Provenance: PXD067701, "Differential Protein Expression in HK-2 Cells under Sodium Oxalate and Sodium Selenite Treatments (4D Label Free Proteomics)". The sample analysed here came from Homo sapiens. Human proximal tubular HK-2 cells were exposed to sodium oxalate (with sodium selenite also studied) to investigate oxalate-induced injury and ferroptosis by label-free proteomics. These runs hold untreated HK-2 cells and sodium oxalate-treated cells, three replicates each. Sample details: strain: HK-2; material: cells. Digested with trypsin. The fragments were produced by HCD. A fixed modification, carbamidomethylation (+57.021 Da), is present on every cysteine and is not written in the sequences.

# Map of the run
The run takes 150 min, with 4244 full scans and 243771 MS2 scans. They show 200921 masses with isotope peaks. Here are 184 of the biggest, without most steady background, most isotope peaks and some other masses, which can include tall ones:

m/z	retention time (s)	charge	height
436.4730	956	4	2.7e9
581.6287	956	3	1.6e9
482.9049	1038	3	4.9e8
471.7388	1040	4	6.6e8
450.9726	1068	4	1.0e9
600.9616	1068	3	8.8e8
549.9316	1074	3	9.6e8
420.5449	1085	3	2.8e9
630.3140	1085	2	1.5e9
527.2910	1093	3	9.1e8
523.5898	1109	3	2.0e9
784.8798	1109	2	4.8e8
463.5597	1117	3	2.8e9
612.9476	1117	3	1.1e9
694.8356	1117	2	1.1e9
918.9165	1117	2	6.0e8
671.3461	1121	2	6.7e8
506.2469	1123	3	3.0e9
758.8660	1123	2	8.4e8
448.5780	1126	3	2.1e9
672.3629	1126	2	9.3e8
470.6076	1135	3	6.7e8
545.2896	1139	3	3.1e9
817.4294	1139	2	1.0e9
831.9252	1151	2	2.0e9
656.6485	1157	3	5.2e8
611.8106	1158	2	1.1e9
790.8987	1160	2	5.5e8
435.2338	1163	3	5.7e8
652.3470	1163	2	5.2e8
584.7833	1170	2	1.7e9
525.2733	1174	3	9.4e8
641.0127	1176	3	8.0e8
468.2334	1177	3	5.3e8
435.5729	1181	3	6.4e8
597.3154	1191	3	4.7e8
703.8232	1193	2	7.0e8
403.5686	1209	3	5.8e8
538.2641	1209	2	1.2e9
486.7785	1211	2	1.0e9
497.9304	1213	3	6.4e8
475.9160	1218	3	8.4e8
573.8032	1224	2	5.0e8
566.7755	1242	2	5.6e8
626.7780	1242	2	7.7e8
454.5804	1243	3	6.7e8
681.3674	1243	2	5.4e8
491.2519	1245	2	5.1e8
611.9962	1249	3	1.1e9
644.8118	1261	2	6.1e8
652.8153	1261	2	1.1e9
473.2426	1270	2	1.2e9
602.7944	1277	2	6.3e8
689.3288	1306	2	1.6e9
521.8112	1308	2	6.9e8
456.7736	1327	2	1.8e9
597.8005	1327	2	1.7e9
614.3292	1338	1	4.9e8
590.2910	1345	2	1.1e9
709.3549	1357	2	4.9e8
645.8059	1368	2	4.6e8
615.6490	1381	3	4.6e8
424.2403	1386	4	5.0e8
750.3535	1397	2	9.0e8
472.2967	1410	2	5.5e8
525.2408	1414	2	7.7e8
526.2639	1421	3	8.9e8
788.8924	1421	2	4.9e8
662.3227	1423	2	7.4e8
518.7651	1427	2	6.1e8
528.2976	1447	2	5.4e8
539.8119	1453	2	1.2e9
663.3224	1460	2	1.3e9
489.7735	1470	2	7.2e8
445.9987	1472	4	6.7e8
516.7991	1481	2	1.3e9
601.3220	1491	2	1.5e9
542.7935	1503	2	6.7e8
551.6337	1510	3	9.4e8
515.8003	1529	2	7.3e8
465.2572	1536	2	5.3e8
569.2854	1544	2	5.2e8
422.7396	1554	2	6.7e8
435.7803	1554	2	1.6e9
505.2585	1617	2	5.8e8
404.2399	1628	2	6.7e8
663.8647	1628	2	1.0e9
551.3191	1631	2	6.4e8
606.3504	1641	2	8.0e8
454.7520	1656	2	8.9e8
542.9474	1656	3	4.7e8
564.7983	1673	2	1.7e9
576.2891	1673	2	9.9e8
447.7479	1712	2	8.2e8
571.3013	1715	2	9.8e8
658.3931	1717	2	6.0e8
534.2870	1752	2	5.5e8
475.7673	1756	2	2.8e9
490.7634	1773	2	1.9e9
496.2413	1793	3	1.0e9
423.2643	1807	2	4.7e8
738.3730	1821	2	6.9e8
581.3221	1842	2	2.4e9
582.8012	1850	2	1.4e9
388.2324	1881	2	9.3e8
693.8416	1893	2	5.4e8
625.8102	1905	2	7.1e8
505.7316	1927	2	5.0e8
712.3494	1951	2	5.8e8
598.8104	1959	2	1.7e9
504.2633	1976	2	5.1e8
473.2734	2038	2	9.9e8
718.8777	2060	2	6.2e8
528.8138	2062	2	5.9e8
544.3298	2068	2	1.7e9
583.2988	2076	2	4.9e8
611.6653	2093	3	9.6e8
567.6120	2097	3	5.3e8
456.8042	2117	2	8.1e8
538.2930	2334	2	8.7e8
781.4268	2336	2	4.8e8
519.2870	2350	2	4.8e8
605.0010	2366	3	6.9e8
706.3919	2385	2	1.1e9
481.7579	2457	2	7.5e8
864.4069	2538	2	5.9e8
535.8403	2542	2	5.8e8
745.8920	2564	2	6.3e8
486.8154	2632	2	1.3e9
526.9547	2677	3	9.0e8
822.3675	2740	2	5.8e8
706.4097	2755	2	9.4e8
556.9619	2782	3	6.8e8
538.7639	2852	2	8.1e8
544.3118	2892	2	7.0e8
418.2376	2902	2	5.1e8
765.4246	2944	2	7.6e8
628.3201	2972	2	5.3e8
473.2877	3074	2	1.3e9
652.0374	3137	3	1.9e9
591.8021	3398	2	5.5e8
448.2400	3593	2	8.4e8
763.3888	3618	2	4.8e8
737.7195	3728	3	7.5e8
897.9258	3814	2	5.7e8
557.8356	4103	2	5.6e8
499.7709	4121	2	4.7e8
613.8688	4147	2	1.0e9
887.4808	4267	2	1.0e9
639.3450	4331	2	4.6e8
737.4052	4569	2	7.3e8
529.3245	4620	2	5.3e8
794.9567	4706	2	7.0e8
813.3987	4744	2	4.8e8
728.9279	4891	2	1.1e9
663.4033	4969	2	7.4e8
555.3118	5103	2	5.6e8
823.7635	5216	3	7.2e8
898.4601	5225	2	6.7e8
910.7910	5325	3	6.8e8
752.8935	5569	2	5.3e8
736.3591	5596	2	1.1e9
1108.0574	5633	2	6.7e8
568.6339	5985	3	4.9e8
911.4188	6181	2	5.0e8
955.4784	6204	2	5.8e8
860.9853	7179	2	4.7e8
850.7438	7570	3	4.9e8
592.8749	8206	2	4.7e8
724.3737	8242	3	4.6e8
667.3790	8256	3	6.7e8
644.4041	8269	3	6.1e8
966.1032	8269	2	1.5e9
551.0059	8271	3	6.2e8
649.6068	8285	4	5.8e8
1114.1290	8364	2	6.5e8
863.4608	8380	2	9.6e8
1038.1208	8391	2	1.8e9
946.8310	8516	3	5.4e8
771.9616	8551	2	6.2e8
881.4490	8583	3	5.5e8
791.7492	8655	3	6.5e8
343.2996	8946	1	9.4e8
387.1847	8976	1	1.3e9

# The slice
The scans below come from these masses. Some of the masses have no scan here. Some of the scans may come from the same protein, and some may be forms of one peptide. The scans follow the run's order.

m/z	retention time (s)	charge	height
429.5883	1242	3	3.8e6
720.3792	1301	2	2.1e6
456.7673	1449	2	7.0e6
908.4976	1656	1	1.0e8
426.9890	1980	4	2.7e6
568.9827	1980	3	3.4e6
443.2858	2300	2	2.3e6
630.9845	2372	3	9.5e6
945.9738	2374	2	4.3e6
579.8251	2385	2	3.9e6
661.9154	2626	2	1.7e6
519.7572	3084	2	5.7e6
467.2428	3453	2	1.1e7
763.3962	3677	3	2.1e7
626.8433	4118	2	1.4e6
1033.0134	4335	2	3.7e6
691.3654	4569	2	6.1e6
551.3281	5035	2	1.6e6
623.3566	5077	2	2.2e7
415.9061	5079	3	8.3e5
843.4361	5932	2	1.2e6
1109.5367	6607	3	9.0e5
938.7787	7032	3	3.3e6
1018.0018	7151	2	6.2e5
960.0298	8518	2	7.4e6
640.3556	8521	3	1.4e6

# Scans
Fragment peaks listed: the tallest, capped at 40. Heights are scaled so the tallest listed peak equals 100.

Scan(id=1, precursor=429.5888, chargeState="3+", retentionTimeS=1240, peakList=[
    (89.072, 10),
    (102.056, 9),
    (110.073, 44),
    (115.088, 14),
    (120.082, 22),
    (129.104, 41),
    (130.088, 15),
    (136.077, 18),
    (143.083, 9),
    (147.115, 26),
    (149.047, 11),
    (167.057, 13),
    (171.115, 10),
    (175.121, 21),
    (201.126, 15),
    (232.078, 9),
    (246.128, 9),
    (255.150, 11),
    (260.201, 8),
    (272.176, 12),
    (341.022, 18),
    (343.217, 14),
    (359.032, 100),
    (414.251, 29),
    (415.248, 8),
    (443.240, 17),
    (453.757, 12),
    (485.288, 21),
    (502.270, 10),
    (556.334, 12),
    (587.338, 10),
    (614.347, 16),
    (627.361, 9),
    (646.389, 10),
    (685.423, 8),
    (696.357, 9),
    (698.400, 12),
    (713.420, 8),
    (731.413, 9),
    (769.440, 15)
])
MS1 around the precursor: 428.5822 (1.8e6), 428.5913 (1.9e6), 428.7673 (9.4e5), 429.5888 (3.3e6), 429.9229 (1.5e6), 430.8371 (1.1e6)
Proposed sequence: LGPLHAAAAAAAPR (confidence 99%)
Protein: Homeobox protein Nkx-2.4 (NKX2-4, Q9H2Z4)
Assigned peaks: y1 at 175.121, y2 at 272.176, y3 at 343.217, y4 at 414.251, y5 at 485.288, y6 at 556.334, y7 at 627.361, y8 at 698.400, y9 at 769.440, y10^2+ at 453.757, y13^2+ at 587.338, b2 at 171.115, b8 at 731.413, y2-NH3 at 255.150, b8-H2O at 713.420, imm(H) at 110.073

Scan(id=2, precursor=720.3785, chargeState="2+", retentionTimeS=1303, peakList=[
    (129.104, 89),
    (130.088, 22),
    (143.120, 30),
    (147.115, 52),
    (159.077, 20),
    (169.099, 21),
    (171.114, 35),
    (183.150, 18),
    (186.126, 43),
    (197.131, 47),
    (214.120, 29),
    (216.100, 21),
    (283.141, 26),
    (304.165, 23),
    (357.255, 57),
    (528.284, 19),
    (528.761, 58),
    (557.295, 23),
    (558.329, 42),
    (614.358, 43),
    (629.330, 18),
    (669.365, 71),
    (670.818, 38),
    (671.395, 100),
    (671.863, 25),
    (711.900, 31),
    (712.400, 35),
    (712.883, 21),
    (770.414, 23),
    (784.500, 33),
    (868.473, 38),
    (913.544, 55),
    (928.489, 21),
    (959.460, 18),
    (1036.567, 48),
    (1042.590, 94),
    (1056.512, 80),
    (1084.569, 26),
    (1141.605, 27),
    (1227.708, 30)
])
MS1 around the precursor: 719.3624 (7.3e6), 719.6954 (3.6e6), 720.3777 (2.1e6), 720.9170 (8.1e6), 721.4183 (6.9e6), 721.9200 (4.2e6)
Proposed sequence: SATGSPAPTIHWSK (confidence 65%)
Protein: Basement membrane-specific heparan sulfate proteoglycan core protein (HSPG2, P98160), if the peptide is right
Assigned peaks: y1 at 147.115, y7 at 868.473, y9 at 1036.567, b2 at 159.077, y1-H2O at 129.104, y1-NH3 at 130.088

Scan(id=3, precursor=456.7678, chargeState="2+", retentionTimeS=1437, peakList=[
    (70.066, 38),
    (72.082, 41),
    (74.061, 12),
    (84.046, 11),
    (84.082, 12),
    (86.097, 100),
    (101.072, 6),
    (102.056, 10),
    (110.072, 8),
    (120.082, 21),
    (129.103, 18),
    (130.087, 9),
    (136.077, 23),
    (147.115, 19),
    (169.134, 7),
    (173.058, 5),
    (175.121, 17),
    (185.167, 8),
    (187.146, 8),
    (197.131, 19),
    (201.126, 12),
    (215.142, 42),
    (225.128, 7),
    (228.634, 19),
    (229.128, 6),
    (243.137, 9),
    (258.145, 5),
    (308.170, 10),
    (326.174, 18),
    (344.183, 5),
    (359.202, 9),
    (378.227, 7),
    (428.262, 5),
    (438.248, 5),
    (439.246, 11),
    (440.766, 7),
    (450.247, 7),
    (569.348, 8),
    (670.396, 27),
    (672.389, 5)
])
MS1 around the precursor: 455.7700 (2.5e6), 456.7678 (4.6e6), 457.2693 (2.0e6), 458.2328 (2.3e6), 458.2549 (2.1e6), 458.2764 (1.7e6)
Proposed sequence: EITLPPSR (confidence 98%)
Protein: Cell surface glycoprotein MUC18 (MCAM, P43121)
Assigned peaks: y1 at 175.121, y4^2+ at 228.634, y5 at 569.348, y6 at 670.396, b2 at 243.137, b3 at 344.183, y4-H2O at 438.248, b2-H2O at 225.128, b3-H2O at 326.174, a1 at 102.056, a2 at 215.142, imm(P) at 70.066, imm(T) at 74.061, imm(E-H2O) at 84.046, imm(L/I) at 86.097

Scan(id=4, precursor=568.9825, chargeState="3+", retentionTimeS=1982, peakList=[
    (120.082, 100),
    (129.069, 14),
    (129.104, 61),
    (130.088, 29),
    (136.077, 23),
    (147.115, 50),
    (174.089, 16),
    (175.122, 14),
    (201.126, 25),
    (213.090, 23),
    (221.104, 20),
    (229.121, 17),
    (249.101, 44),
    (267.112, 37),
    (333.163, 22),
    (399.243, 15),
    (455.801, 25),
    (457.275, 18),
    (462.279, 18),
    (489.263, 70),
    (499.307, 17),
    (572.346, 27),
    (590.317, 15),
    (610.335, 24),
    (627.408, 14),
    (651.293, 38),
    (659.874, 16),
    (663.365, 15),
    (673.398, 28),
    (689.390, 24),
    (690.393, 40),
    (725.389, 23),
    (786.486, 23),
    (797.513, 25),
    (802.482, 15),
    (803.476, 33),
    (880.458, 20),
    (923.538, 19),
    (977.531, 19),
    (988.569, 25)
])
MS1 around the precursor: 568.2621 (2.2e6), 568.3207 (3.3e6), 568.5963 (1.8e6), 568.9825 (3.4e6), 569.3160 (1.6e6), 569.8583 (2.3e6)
Proposed sequence: EHLASMIHLTPTQVK (confidence 99%)
Protein: Homeobox protein Nkx-2.4 (NKX2-4, Q9H2Z4) (or a close relative)
Assigned peaks: y1 at 147.115, y5 at 572.346, y6 at 673.398, y7 at 786.486, y8 at 923.538, y8^2+ at 462.279, y12^2+ at 663.365, b2 at 267.112, y1-H2O at 129.104, y1-NH3 at 130.088, y4-H2O at 457.275, b2-H2O at 249.101, b6-H2O at 651.293

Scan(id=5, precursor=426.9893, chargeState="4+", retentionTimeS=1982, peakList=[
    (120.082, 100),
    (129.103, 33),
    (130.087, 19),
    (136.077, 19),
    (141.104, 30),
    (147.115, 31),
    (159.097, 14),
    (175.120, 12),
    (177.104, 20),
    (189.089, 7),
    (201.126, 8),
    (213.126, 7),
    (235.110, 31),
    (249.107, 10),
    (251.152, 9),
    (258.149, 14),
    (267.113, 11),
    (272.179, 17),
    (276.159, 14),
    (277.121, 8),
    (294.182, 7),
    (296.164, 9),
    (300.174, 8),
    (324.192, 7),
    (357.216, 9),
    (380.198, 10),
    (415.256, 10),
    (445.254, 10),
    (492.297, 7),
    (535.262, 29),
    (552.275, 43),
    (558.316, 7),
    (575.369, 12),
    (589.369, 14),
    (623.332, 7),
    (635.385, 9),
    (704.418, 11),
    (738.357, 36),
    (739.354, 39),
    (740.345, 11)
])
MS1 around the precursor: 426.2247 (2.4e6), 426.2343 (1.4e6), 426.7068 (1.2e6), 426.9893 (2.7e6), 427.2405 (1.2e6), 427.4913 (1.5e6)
Proposed sequence: EHLASMIHLTPTQVK (confidence 60%)
Protein: Homeobox protein Nkx-2.4 (NKX2-4, Q9H2Z4) (or a close relative), if the peptide is right
Assigned peaks: y1 at 147.115, b2 at 267.113, b3 at 380.198, y1-H2O at 129.103, y1-NH3 at 130.087, y3-NH3 at 357.216

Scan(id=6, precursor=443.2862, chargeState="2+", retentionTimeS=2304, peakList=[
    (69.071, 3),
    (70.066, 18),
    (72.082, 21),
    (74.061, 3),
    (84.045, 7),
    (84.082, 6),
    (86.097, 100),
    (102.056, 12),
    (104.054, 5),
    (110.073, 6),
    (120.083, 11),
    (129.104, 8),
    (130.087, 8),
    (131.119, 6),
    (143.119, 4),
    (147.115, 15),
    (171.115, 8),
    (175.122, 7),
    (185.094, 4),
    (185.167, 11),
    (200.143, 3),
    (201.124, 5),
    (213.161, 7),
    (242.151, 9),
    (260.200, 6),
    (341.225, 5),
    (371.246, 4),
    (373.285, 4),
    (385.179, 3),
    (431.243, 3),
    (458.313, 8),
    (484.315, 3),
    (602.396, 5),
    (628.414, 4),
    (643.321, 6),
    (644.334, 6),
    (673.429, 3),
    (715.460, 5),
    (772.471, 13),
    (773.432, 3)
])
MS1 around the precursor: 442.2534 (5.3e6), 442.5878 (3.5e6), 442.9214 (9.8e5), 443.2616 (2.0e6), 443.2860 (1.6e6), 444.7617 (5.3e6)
Proposed sequence: LGSGLAVLR (confidence 80%)
Protein: Basement membrane-specific heparan sulfate proteoglycan core protein (HSPG2, P98160), if the peptide is right
Assigned peaks: y1 at 175.122, y4 at 458.313, y6 at 628.414, y7 at 715.460, y8 at 772.471, b2 at 171.115, a2 at 143.119, VL-CO internal at 185.167, VL internal at 213.161, GLA internal at 242.151, imm(V) at 72.082, imm(L/I) at 86.097

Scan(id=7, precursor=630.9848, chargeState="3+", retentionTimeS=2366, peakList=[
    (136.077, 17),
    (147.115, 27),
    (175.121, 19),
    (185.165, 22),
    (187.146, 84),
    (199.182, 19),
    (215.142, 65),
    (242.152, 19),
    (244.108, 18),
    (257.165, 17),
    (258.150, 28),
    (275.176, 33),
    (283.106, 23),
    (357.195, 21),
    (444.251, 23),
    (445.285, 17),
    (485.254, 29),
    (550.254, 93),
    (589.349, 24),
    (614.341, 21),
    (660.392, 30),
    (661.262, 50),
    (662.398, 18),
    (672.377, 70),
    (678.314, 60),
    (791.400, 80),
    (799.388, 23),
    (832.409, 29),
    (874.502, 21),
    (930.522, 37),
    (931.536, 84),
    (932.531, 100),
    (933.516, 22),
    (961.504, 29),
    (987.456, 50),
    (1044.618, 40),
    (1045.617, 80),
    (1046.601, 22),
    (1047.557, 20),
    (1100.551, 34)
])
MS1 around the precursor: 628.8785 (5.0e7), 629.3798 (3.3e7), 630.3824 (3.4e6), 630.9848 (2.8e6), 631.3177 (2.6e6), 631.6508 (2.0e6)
Proposed sequence: SDKLPEEMGLLQGSSGDK (confidence 90%)
Protein: Cell surface glycoprotein MUC18 (MCAM, P43121)
Assigned peaks: y1 at 147.115, y6 at 550.254, y7 at 678.314, y8 at 791.400, y10 at 961.504, b4 at 444.251, b7 at 799.388, b9 at 987.456, b10 at 1100.551

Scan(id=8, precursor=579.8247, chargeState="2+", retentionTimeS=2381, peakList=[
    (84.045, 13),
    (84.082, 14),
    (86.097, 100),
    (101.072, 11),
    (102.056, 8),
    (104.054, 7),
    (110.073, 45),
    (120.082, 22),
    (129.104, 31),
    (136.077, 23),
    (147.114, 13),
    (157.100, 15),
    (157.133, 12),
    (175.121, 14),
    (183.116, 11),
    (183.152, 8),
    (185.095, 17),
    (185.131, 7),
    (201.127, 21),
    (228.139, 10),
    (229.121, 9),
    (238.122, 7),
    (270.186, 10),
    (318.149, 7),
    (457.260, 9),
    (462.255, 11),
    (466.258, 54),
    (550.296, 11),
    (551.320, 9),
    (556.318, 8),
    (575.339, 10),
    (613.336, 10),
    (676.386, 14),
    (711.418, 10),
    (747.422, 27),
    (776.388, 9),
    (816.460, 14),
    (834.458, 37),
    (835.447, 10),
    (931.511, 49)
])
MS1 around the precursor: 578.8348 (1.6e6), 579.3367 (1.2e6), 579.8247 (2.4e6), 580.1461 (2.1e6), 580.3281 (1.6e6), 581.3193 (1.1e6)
Proposed sequence: AGVPSATITWR (confidence 99%)
Protein: Basement membrane-specific heparan sulfate proteoglycan core protein (HSPG2, P98160)
Assigned peaks: y1 at 175.121, y3 at 462.255, y4 at 575.339, y5 at 676.386, y6 at 747.422, y7 at 834.458, y8 at 931.511, y8^2+ at 466.258, b3 at 228.139, a2 at 101.072, GV-CO internal at 129.104, GV internal at 157.100, PS internal at 185.095, imm(L/I) at 86.097

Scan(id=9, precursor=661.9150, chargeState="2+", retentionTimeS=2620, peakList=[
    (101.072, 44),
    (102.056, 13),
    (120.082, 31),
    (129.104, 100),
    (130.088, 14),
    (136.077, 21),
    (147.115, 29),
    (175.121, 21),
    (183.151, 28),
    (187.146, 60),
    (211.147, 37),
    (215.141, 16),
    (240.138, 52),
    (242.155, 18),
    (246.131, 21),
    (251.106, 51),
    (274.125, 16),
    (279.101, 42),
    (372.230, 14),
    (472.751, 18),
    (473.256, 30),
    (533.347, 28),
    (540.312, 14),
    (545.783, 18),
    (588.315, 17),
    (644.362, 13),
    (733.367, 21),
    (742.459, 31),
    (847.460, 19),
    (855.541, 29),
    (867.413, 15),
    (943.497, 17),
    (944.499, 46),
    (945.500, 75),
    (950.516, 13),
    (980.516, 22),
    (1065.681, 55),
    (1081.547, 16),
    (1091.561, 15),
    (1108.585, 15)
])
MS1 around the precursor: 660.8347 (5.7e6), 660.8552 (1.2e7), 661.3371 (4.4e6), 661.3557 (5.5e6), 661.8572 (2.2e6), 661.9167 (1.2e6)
Proposed sequence: EKPLILQSLGPK (confidence 80%)
Protein: CD2-associated protein (CD2AP, Q9Y5K6), if the peptide is right
Assigned peaks: y1 at 147.115, y7 at 742.459, y8 at 855.541, y10 at 1065.681, y10^2+ at 533.347, y1-H2O at 129.104, y1-NH3 at 130.088, b2-H2O at 240.138, a1 at 102.056, imm(Q) at 101.072

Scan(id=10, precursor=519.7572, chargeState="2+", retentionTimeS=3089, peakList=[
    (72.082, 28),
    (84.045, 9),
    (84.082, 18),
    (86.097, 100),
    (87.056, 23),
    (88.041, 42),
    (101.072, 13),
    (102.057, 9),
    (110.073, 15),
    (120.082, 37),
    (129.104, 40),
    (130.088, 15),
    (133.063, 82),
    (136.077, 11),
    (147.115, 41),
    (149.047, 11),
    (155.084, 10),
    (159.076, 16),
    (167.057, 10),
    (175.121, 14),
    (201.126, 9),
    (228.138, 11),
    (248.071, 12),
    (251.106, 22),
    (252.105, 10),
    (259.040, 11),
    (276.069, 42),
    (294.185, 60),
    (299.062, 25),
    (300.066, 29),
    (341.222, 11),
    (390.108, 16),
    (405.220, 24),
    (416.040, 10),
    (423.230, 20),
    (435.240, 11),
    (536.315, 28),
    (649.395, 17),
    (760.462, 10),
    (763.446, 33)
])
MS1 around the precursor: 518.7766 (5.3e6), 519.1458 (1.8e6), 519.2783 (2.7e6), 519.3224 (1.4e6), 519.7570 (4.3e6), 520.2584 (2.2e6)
Proposed sequence: DCNLLEFK (confidence 99%)
Protein: V-type proton ATPase subunit C 1 (ATP6V1C1, P21283)
Assigned peaks: y1 at 147.115, y2 at 294.185, y3 at 423.230, y4 at 536.315, y5 at 649.395, y6 at 763.446, b2 at 276.069, b3 at 390.108, y1-H2O at 129.104, y1-NH3 at 130.088, y3-H2O at 405.220, a1 at 88.041, a2 at 248.071, NL internal at 228.138, NLL internal at 341.222, imm(E-H2O) at 84.045, imm(K-NH3) at 84.082, imm(L/I) at 86.097, imm(N) at 87.056, imm(E) at 102.057, imm(F) at 120.082

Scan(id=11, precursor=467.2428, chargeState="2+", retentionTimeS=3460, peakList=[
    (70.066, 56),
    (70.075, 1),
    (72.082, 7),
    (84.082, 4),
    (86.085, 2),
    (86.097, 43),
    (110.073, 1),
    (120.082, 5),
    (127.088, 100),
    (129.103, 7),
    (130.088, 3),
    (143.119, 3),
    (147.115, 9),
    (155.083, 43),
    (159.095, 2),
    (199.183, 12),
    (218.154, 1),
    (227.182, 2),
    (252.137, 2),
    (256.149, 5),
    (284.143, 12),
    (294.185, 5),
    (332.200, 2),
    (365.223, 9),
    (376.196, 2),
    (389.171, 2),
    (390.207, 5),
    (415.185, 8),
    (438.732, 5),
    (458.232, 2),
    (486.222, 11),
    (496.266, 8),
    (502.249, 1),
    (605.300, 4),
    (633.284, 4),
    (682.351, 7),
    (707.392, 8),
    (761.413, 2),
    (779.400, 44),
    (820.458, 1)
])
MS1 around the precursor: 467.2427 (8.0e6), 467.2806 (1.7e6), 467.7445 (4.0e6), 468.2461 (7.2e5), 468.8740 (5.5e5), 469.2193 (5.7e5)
Proposed sequence: GPPWMAFK (confidence 99%)
Protein: Cell surface glycoprotein MUC18 (MCAM, P43121)
Assigned peaks: y1 at 147.115, y2 at 294.185, y3 at 365.223, y4 at 496.266, y5 at 682.351, y6 at 779.400, y6^2+ at 390.207, y7^2+ at 438.732, b2 at 155.083, b3 at 252.137, y1-H2O at 129.103, y1-NH3 at 130.088, a2 at 127.088, precursor-H2O^2+ at 458.232, PW-CO internal at 256.149, PW internal at 284.143, WMA internal at 389.171, PWM internal at 415.185, PWMA internal at 486.222, imm(P) at 70.066, imm(K-NH3) at 84.082, imm(F) at 120.082, imm(W) at 159.095

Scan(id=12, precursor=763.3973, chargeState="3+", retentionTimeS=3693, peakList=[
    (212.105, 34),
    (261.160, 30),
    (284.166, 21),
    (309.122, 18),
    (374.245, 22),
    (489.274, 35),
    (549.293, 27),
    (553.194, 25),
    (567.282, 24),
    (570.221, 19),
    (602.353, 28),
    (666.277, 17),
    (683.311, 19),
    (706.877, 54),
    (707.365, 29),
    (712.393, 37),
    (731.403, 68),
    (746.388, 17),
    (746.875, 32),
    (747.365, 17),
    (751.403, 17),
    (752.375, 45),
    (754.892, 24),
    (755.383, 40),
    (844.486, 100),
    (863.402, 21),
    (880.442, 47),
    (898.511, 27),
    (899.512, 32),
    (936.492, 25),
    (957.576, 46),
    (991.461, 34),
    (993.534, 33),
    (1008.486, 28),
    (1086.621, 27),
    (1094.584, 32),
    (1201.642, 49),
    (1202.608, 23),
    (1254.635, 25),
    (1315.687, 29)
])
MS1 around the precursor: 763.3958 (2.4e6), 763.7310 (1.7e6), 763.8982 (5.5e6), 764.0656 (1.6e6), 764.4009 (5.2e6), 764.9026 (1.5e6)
Proposed sequence: SPVISIDPPSSTVQQGQDASFK (confidence 60%)
Protein: Basement membrane-specific heparan sulfate proteoglycan core protein (HSPG2, P98160), if the peptide is right
Assigned peaks: y5 at 567.282, y9 at 1008.486, b3 at 284.166, b7 at 712.393, b10 at 993.534, y8-NH3 at 863.402, y9-NH3 at 991.461

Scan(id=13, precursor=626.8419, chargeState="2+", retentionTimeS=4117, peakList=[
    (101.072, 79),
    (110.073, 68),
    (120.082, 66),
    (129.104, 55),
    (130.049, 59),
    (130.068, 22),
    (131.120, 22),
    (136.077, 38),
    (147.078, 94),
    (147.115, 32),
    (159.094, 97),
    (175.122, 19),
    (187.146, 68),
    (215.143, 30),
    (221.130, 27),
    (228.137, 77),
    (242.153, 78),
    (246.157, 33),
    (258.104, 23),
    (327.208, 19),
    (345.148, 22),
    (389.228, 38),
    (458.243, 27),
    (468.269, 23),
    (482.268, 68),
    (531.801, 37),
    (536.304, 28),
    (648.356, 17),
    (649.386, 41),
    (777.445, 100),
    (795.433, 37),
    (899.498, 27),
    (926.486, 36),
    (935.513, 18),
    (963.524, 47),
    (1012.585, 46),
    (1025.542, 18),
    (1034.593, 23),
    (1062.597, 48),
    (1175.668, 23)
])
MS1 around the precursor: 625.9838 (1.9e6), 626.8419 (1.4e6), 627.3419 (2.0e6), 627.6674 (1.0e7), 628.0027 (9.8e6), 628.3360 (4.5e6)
Proposed sequence: LNVMFIETSAK (confidence 99%)
Protein: Ras-related protein Rab-6A (RAB6A, P20340) (or a close relative)
Assigned peaks: y1 at 147.115, y6 at 648.356, y7 at 795.433, y8 at 926.486, y9 at 1025.542, b2 at 228.137, b3 at 327.208, b4 at 458.243, y1-H2O at 129.104, imm(F) at 120.082

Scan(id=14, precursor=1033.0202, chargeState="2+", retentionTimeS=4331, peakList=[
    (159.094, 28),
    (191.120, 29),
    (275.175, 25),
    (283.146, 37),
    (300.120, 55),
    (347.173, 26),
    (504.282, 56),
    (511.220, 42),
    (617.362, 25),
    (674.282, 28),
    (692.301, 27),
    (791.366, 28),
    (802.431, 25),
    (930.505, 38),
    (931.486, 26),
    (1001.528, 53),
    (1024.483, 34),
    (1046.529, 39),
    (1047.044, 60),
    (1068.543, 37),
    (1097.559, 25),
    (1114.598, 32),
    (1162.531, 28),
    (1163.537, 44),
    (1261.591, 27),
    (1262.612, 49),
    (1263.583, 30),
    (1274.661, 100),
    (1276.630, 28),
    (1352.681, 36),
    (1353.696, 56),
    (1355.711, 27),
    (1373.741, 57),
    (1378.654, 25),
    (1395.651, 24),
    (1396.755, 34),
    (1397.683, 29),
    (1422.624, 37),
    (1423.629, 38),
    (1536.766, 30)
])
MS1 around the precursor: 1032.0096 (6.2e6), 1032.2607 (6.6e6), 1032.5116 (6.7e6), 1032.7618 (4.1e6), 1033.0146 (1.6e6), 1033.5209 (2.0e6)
Proposed sequence: PSDAGTYVCLAQNALGTAQK (confidence 99%)
Protein: Basement membrane-specific heparan sulfate proteoglycan core protein (HSPG2, P98160)
Assigned peaks: y2 at 275.175, y5 at 504.282, y6 at 617.362, y8 at 802.431, y9 at 930.505, y10 at 1001.528, y12 at 1274.661, y13 at 1373.741, y14 at 1536.766, b3 at 300.120, b7 at 692.301, b8 at 791.366, b12 at 1263.583, y13-H2O at 1355.711, b6-H2O at 511.220, b7-H2O at 674.282, precursor-NH3^2+ at 1024.483

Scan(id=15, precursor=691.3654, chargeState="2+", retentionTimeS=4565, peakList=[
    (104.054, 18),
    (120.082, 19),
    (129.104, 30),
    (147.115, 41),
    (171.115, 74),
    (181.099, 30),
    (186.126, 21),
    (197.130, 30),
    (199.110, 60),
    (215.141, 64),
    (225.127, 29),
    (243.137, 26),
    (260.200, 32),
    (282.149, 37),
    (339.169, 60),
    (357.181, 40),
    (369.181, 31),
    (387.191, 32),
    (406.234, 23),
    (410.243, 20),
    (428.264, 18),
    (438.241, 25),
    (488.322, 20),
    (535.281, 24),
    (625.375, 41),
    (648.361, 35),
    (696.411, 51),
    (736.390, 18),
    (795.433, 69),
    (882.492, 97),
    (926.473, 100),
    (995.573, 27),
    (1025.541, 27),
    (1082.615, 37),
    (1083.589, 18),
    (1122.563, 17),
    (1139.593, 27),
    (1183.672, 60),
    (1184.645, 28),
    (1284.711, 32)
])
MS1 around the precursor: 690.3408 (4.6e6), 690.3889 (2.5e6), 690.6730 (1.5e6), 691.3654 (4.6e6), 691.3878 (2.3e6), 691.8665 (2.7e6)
Relative to scan 13, this peptide measures about 129.05 Da heavier. The peaks in common include scan 13's y1, y6, y7, y8 and y9. Moved by the same mass: that scan's b2 to 357.181 (b3 here).
Proposed sequence: ELNVMFIETSAK (confidence 99%)
Protein: Ras-related protein Rab-6A (RAB6A, P20340)
Assigned peaks: y1 at 147.115, y4 at 406.234, y5 at 535.281, y6 at 648.361, y7 at 795.433, y8 at 926.473, y9 at 1025.541, y10 at 1139.593, b2 at 243.137, b3 at 357.181, y1-H2O at 129.104, y10-NH3 at 1122.563, b2-H2O at 225.127, b3-H2O at 339.169, b4-H2O at 438.241, a2 at 215.141, imm(M) at 104.054, imm(F) at 120.082

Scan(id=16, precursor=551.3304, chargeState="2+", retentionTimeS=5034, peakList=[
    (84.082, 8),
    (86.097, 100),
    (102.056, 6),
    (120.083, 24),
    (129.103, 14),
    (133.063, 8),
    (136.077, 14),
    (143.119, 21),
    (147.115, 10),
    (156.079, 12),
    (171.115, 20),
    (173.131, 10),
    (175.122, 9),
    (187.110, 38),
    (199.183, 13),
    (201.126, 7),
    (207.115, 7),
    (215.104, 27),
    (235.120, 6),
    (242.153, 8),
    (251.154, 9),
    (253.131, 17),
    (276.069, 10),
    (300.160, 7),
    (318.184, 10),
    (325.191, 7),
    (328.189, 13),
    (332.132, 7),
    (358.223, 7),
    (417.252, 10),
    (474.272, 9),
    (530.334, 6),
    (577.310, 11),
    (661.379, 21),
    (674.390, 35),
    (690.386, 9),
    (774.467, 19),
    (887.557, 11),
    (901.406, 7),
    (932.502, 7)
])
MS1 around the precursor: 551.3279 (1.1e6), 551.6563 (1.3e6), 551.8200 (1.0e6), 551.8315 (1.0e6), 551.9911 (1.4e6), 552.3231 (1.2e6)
Proposed sequence: DVIIMLVGNK (confidence 99%)
Protein: Ras-related protein Rab-6A (RAB6A, P20340) (or a close relative)
Assigned peaks: y1 at 147.115, y3 at 318.184, y4 at 417.252, y5 at 530.334, y6 at 661.379, y7 at 774.467, y8 at 887.557, b2 at 215.104, b3 at 328.189, y1-H2O at 129.103, a2 at 187.110, IIM internal at 358.223, imm(K-NH3) at 84.082, imm(L/I) at 86.097

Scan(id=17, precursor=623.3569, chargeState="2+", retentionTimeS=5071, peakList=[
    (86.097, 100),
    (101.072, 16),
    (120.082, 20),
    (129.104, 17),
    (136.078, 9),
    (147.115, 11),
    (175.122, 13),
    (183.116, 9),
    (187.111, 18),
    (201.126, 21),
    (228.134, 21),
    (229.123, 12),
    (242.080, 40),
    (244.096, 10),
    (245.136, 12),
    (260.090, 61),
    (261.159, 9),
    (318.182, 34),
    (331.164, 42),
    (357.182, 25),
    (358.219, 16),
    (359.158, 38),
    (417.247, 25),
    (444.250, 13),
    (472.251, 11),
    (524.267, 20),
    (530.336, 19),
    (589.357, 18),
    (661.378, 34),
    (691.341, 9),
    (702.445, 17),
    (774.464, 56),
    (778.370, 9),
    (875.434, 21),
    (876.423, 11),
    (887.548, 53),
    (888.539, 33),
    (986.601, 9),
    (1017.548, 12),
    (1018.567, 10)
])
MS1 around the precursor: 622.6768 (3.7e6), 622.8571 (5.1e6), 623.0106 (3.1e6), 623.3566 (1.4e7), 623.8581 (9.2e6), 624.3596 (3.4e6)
Relative to scan 16, the neutral mass is about 144.05 Da heavier. Shared peaks include that scan's y1, y3, y4, y5, y6, y7 and y8. Moved by the same mass: that scan's b2 to 359.158 (b4 here), b3 to 472.251 (b5 here).
Proposed sequence: GSDVIIMLVGNK (confidence 99%)
Protein: Ras-related protein Rab-6A (RAB6A, P20340) (or a close relative)
Assigned peaks: y1 at 147.115, y2 at 261.159, y3 at 318.182, y4 at 417.247, y5 at 530.336, y6 at 661.378, y7 at 774.464, y8 at 887.548, y9 at 986.601, b3 at 260.090, b4 at 359.158, b5 at 472.251, y1-H2O at 129.104, b3-H2O at 242.080, a4 at 331.164, a5 at 444.250, IM internal at 245.136, IIM internal at 358.219, imm(L/I) at 86.097

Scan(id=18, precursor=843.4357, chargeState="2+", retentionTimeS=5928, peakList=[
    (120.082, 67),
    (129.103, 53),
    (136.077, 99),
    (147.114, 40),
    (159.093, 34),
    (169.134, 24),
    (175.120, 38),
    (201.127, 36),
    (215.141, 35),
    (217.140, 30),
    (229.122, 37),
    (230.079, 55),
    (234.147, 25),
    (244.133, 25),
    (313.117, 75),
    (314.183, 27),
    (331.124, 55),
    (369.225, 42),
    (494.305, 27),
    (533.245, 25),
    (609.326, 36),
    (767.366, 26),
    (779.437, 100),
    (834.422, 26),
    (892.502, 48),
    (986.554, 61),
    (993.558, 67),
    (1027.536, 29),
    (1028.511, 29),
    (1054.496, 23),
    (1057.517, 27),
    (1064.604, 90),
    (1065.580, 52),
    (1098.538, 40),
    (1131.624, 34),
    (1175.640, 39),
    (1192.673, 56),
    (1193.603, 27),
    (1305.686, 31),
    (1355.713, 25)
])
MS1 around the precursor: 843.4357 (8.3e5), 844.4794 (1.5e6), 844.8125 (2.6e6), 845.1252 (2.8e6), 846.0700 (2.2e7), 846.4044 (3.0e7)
Proposed sequence: DNTYQATIGIDFLSK (confidence 99%)
Protein: Ras-related protein Rab-6A (RAB6A, P20340) (or a close relative)
Assigned peaks: y1 at 147.114, y2 at 234.147, y4 at 494.305, y5 at 609.326, y7 at 779.437, y8 at 892.502, y9 at 993.558, y10 at 1064.604, y11 at 1192.673, y12 at 1355.713, b2 at 230.079, b3 at 331.124, y1-H2O at 129.103, y11-NH3 at 1175.640, b3-H2O at 313.117, precursor-H2O^2+ at 834.422, TI internal at 215.141, ID internal at 229.122, imm(F) at 120.082, imm(Y) at 136.077

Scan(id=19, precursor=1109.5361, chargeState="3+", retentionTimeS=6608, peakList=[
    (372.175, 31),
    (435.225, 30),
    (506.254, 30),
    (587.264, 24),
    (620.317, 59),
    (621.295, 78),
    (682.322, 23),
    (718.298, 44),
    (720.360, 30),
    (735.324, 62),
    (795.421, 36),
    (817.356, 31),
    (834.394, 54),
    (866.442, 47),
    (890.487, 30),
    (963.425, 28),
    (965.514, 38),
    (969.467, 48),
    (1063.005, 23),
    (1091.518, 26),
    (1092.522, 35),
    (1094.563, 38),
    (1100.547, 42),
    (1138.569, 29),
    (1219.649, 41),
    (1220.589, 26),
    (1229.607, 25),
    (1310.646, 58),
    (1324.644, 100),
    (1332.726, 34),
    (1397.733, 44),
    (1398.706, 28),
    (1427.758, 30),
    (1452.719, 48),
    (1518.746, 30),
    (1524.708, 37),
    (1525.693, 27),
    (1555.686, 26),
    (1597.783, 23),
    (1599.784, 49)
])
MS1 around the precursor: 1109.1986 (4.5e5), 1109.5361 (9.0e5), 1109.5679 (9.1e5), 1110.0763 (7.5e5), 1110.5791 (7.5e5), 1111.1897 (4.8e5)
Proposed sequence: HLSDSVCAVCGQQIFVDVSEEGIIENTYR selected as M+1 (confidence 60%)
Protein: E3 ubiquitin ligase RNF121 (RNF121, Q9H920), if the peptide is right
Assigned peaks: y5 at 682.322, y6 at 795.421, y8 at 965.514, y9 at 1094.563, y11 at 1310.646, y13 at 1524.708, b9 at 969.467, b14 at 1555.686, y7-H2O at 890.487, b6-H2O at 621.295

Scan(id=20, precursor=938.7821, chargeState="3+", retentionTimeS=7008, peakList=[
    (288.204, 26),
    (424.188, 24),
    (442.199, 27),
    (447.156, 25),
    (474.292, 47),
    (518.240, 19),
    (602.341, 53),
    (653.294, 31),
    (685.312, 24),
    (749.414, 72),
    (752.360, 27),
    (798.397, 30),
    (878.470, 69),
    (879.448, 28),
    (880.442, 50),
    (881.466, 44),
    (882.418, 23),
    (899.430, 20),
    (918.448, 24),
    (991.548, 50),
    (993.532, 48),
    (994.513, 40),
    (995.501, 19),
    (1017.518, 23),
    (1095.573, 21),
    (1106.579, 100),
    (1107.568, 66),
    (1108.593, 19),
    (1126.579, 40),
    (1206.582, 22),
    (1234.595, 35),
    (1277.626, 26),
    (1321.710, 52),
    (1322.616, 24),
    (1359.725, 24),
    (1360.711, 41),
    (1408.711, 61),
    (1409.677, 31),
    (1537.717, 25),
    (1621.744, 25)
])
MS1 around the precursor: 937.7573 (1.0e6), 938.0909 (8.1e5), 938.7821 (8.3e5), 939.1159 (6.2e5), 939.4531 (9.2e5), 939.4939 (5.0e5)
Proposed sequence: QEGSSLTLTCEAESSQDLEFQWLR (confidence 90%)
Protein: Cell surface glycoprotein MUC18 (MCAM, P43121)
Assigned peaks: y2 at 288.204, y3 at 474.292, y4 at 602.341, y5 at 749.414, y6 at 878.470, y7 at 991.548, y8 at 1106.579, y11 at 1408.711, y12 at 1537.717, b7-H2O at 685.312, b8-H2O at 798.397, b9-H2O at 899.430

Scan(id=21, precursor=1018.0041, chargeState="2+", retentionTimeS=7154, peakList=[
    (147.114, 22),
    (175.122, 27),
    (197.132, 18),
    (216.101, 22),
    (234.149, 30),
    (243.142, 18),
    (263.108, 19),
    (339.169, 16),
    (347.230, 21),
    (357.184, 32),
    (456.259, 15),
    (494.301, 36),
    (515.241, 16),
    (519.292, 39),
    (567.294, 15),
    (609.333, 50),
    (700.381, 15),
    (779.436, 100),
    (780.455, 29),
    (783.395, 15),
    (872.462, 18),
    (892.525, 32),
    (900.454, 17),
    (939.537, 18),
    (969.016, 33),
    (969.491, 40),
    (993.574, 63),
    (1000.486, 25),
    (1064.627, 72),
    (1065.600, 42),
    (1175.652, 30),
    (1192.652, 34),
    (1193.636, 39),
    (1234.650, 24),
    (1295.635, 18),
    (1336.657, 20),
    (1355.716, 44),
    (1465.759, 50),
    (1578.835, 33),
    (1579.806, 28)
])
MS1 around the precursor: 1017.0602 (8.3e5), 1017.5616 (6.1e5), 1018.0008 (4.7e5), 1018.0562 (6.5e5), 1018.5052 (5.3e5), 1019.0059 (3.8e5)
Against scan 18, the neutral mass is about 349.14 Da heavier. Recurring here: that scan's y2, y4, y5, y7, y9, y10, y11 and y12.
Proposed sequence: DSFDNTYQATIGIDFLSK (confidence 99%)
Protein: Ras-related protein Rab-6A (RAB6A, P20340) (or a close relative)
Assigned peaks: y1 at 147.114, y2 at 234.149, y3 at 347.230, y4 at 494.301, y5 at 609.333, y7 at 779.436, y8 at 892.525, y9 at 993.574, y10 at 1064.627, y11 at 1192.652, y12 at 1355.716, y11-NH3 at 1175.652

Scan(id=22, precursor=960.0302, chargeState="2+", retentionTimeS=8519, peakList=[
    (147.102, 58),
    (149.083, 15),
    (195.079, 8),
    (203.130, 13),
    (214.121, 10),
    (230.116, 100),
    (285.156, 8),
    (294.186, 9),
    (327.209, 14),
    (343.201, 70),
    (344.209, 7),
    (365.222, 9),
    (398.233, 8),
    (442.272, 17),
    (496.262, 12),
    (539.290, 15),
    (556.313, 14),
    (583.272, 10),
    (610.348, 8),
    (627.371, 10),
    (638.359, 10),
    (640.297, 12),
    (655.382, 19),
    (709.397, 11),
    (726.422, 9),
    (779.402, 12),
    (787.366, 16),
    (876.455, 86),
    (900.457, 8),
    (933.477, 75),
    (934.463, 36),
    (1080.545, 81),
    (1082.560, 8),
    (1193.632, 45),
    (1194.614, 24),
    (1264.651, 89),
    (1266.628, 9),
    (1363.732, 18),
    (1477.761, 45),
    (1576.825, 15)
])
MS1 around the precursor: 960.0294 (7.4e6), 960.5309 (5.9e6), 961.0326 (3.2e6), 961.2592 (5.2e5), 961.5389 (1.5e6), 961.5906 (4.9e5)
Compared with scan 11, this peptide measures about 985.57 Da heavier. The peaks in common include that scan's y2, y3, y4 and y6.
Proposed sequence: TQLVNVAIFGPPWMAFK (confidence 99%)
Protein: Cell surface glycoprotein MUC18 (MCAM, P43121)
Assigned peaks: y2 at 294.186, y3 at 365.222, y4 at 496.262, y6 at 779.402, y7 at 876.455, y8 at 933.477, y9 at 1080.545, y10 at 1193.632, y11 at 1264.651, y12 at 1363.732, y13 at 1477.761, y14 at 1576.825, b2 at 230.116, b3 at 343.201, b4 at 442.272, b5 at 556.313, b6 at 655.382, b7 at 726.422, b5-NH3 at 539.290, b6-NH3 at 638.359, b7-NH3 at 709.397, VN internal at 214.121, NVA internal at 285.156, LVN internal at 327.209, PPWMA internal at 583.272

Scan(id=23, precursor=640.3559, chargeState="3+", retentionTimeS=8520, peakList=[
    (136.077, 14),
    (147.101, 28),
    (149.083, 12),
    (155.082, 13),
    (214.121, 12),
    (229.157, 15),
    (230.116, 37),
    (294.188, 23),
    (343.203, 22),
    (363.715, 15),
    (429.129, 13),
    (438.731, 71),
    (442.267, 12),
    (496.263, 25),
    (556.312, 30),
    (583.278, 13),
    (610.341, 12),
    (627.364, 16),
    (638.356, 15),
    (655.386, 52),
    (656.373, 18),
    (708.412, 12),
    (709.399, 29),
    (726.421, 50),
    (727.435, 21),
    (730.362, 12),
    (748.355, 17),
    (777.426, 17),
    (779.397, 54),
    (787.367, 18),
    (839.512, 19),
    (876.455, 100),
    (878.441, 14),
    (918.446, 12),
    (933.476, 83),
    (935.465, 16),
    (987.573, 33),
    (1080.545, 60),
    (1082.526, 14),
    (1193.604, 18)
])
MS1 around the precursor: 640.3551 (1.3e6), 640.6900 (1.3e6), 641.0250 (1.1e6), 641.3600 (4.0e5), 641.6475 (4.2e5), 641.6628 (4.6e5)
Same neutral mass as scan 22, at another charge and at about the same time. Shared peaks include scan 22's b6, b7, y2, y4, y6, y7, y8 and y9.
Proposed sequence: TQLVNVAIFGPPWMAFK (confidence 99%)
Protein: Cell surface glycoprotein MUC18 (MCAM, P43121)
Assigned peaks: y2 at 294.188, y4 at 496.263, y6 at 779.397, y7 at 876.455, y7^2+ at 438.731, y8 at 933.476, y9 at 1080.545, b2 at 230.116, b3 at 343.203, b4 at 442.267, b5 at 556.312, b6 at 655.386, b7 at 726.421, b8 at 839.512, b6-NH3 at 638.356, b7-H2O at 708.412, b7-NH3 at 709.399, GP internal at 155.082, VN internal at 214.121, PPWMA internal at 583.278

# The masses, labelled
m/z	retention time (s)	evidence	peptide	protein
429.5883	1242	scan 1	LGPLHAAAAAAAPR	NKX2-4
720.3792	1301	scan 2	SATGSPAPTIHWSK (uncertain)	HSPG2, if the peptide is right
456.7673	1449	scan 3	EITLPPSR	MCAM
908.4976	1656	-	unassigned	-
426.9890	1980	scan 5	EHLASMIHLTPTQVK (uncertain)	NKX2-4 (or a close relative), if the peptide is right
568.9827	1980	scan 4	EHLASMIHLTPTQVK	NKX2-4 (or a close relative)
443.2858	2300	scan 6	LGSGLAVLR (uncertain)	HSPG2, if the peptide is right
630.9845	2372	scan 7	SDKLPEEMGLLQGSSGDK	MCAM
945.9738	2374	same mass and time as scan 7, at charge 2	SDKLPEEMGLLQGSSGDK	MCAM
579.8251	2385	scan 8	AGVPSATITWR	HSPG2
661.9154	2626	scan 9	EKPLILQSLGPK (uncertain)	CD2AP, if the peptide is right
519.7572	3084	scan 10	DCNLLEFK	ATP6V1C1
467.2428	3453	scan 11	GPPWMAFK	MCAM
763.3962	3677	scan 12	SPVISIDPPSSTVQQGQDASFK (uncertain)	HSPG2, if the peptide is right
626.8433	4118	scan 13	LNVMFIETSAK	RAB6A (or a close relative)
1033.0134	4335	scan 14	PSDAGTYVCLAQNALGTAQK	HSPG2
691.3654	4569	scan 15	ELNVMFIETSAK	RAB6A
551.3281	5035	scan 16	DVIIMLVGNK	RAB6A (or a close relative)
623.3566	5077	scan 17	GSDVIIMLVGNK	RAB6A (or a close relative)
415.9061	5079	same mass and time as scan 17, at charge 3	GSDVIIMLVGNK	RAB6A (or a close relative)
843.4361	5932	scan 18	DNTYQATIGIDFLSK	RAB6A (or a close relative)
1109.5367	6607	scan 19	HLSDSVCAVCGQQIFVDVSEEGIIENTYR selected as M+1 (uncertain)	RNF121, if the peptide is right
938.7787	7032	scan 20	QEGSSLTLTCEAESSQDLEFQWLR	MCAM
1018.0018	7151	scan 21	DSFDNTYQATIGIDFLSK	RAB6A (or a close relative)
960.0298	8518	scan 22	TQLVNVAIFGPPWMAFK	MCAM
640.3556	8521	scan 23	TQLVNVAIFGPPWMAFK	MCAM

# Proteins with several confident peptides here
- Scans 1 and 4: 2 peptides of Homeobox protein Nkx-2.4 (NKX2-4, Q9H2Z4). These scans cover residues 176-189 and 220-234 of its 354 residues. 1 of the peptides could also come from a close relative. Scan 5 may belong here too.
- Scans 3, 7, 11, 20, 22 and 23: 5 peptides of Cell surface glycoprotein MUC18 (MCAM, P43121). These scans cover residues 356-379, 420-436, 597-604 and 614-631 of its 646 residues.
- Scans 8 and 14: 2 peptides of Basement membrane-specific heparan sulfate proteoglycan core protein (HSPG2, P98160). These scans cover residues 1980-1990 and 3177-3196 of its 4391 residues. Scans 2, 6 and 12 may belong here too.
- Scans 13, 15, 16, 17, 18 and 21: 6 peptides of Ras-related protein Rab-6A (RAB6A, P20340). These scans cover residues 36-53, 116-127 and 147-158 of its 208 residues. 5 of the peptides could also come from a close relative.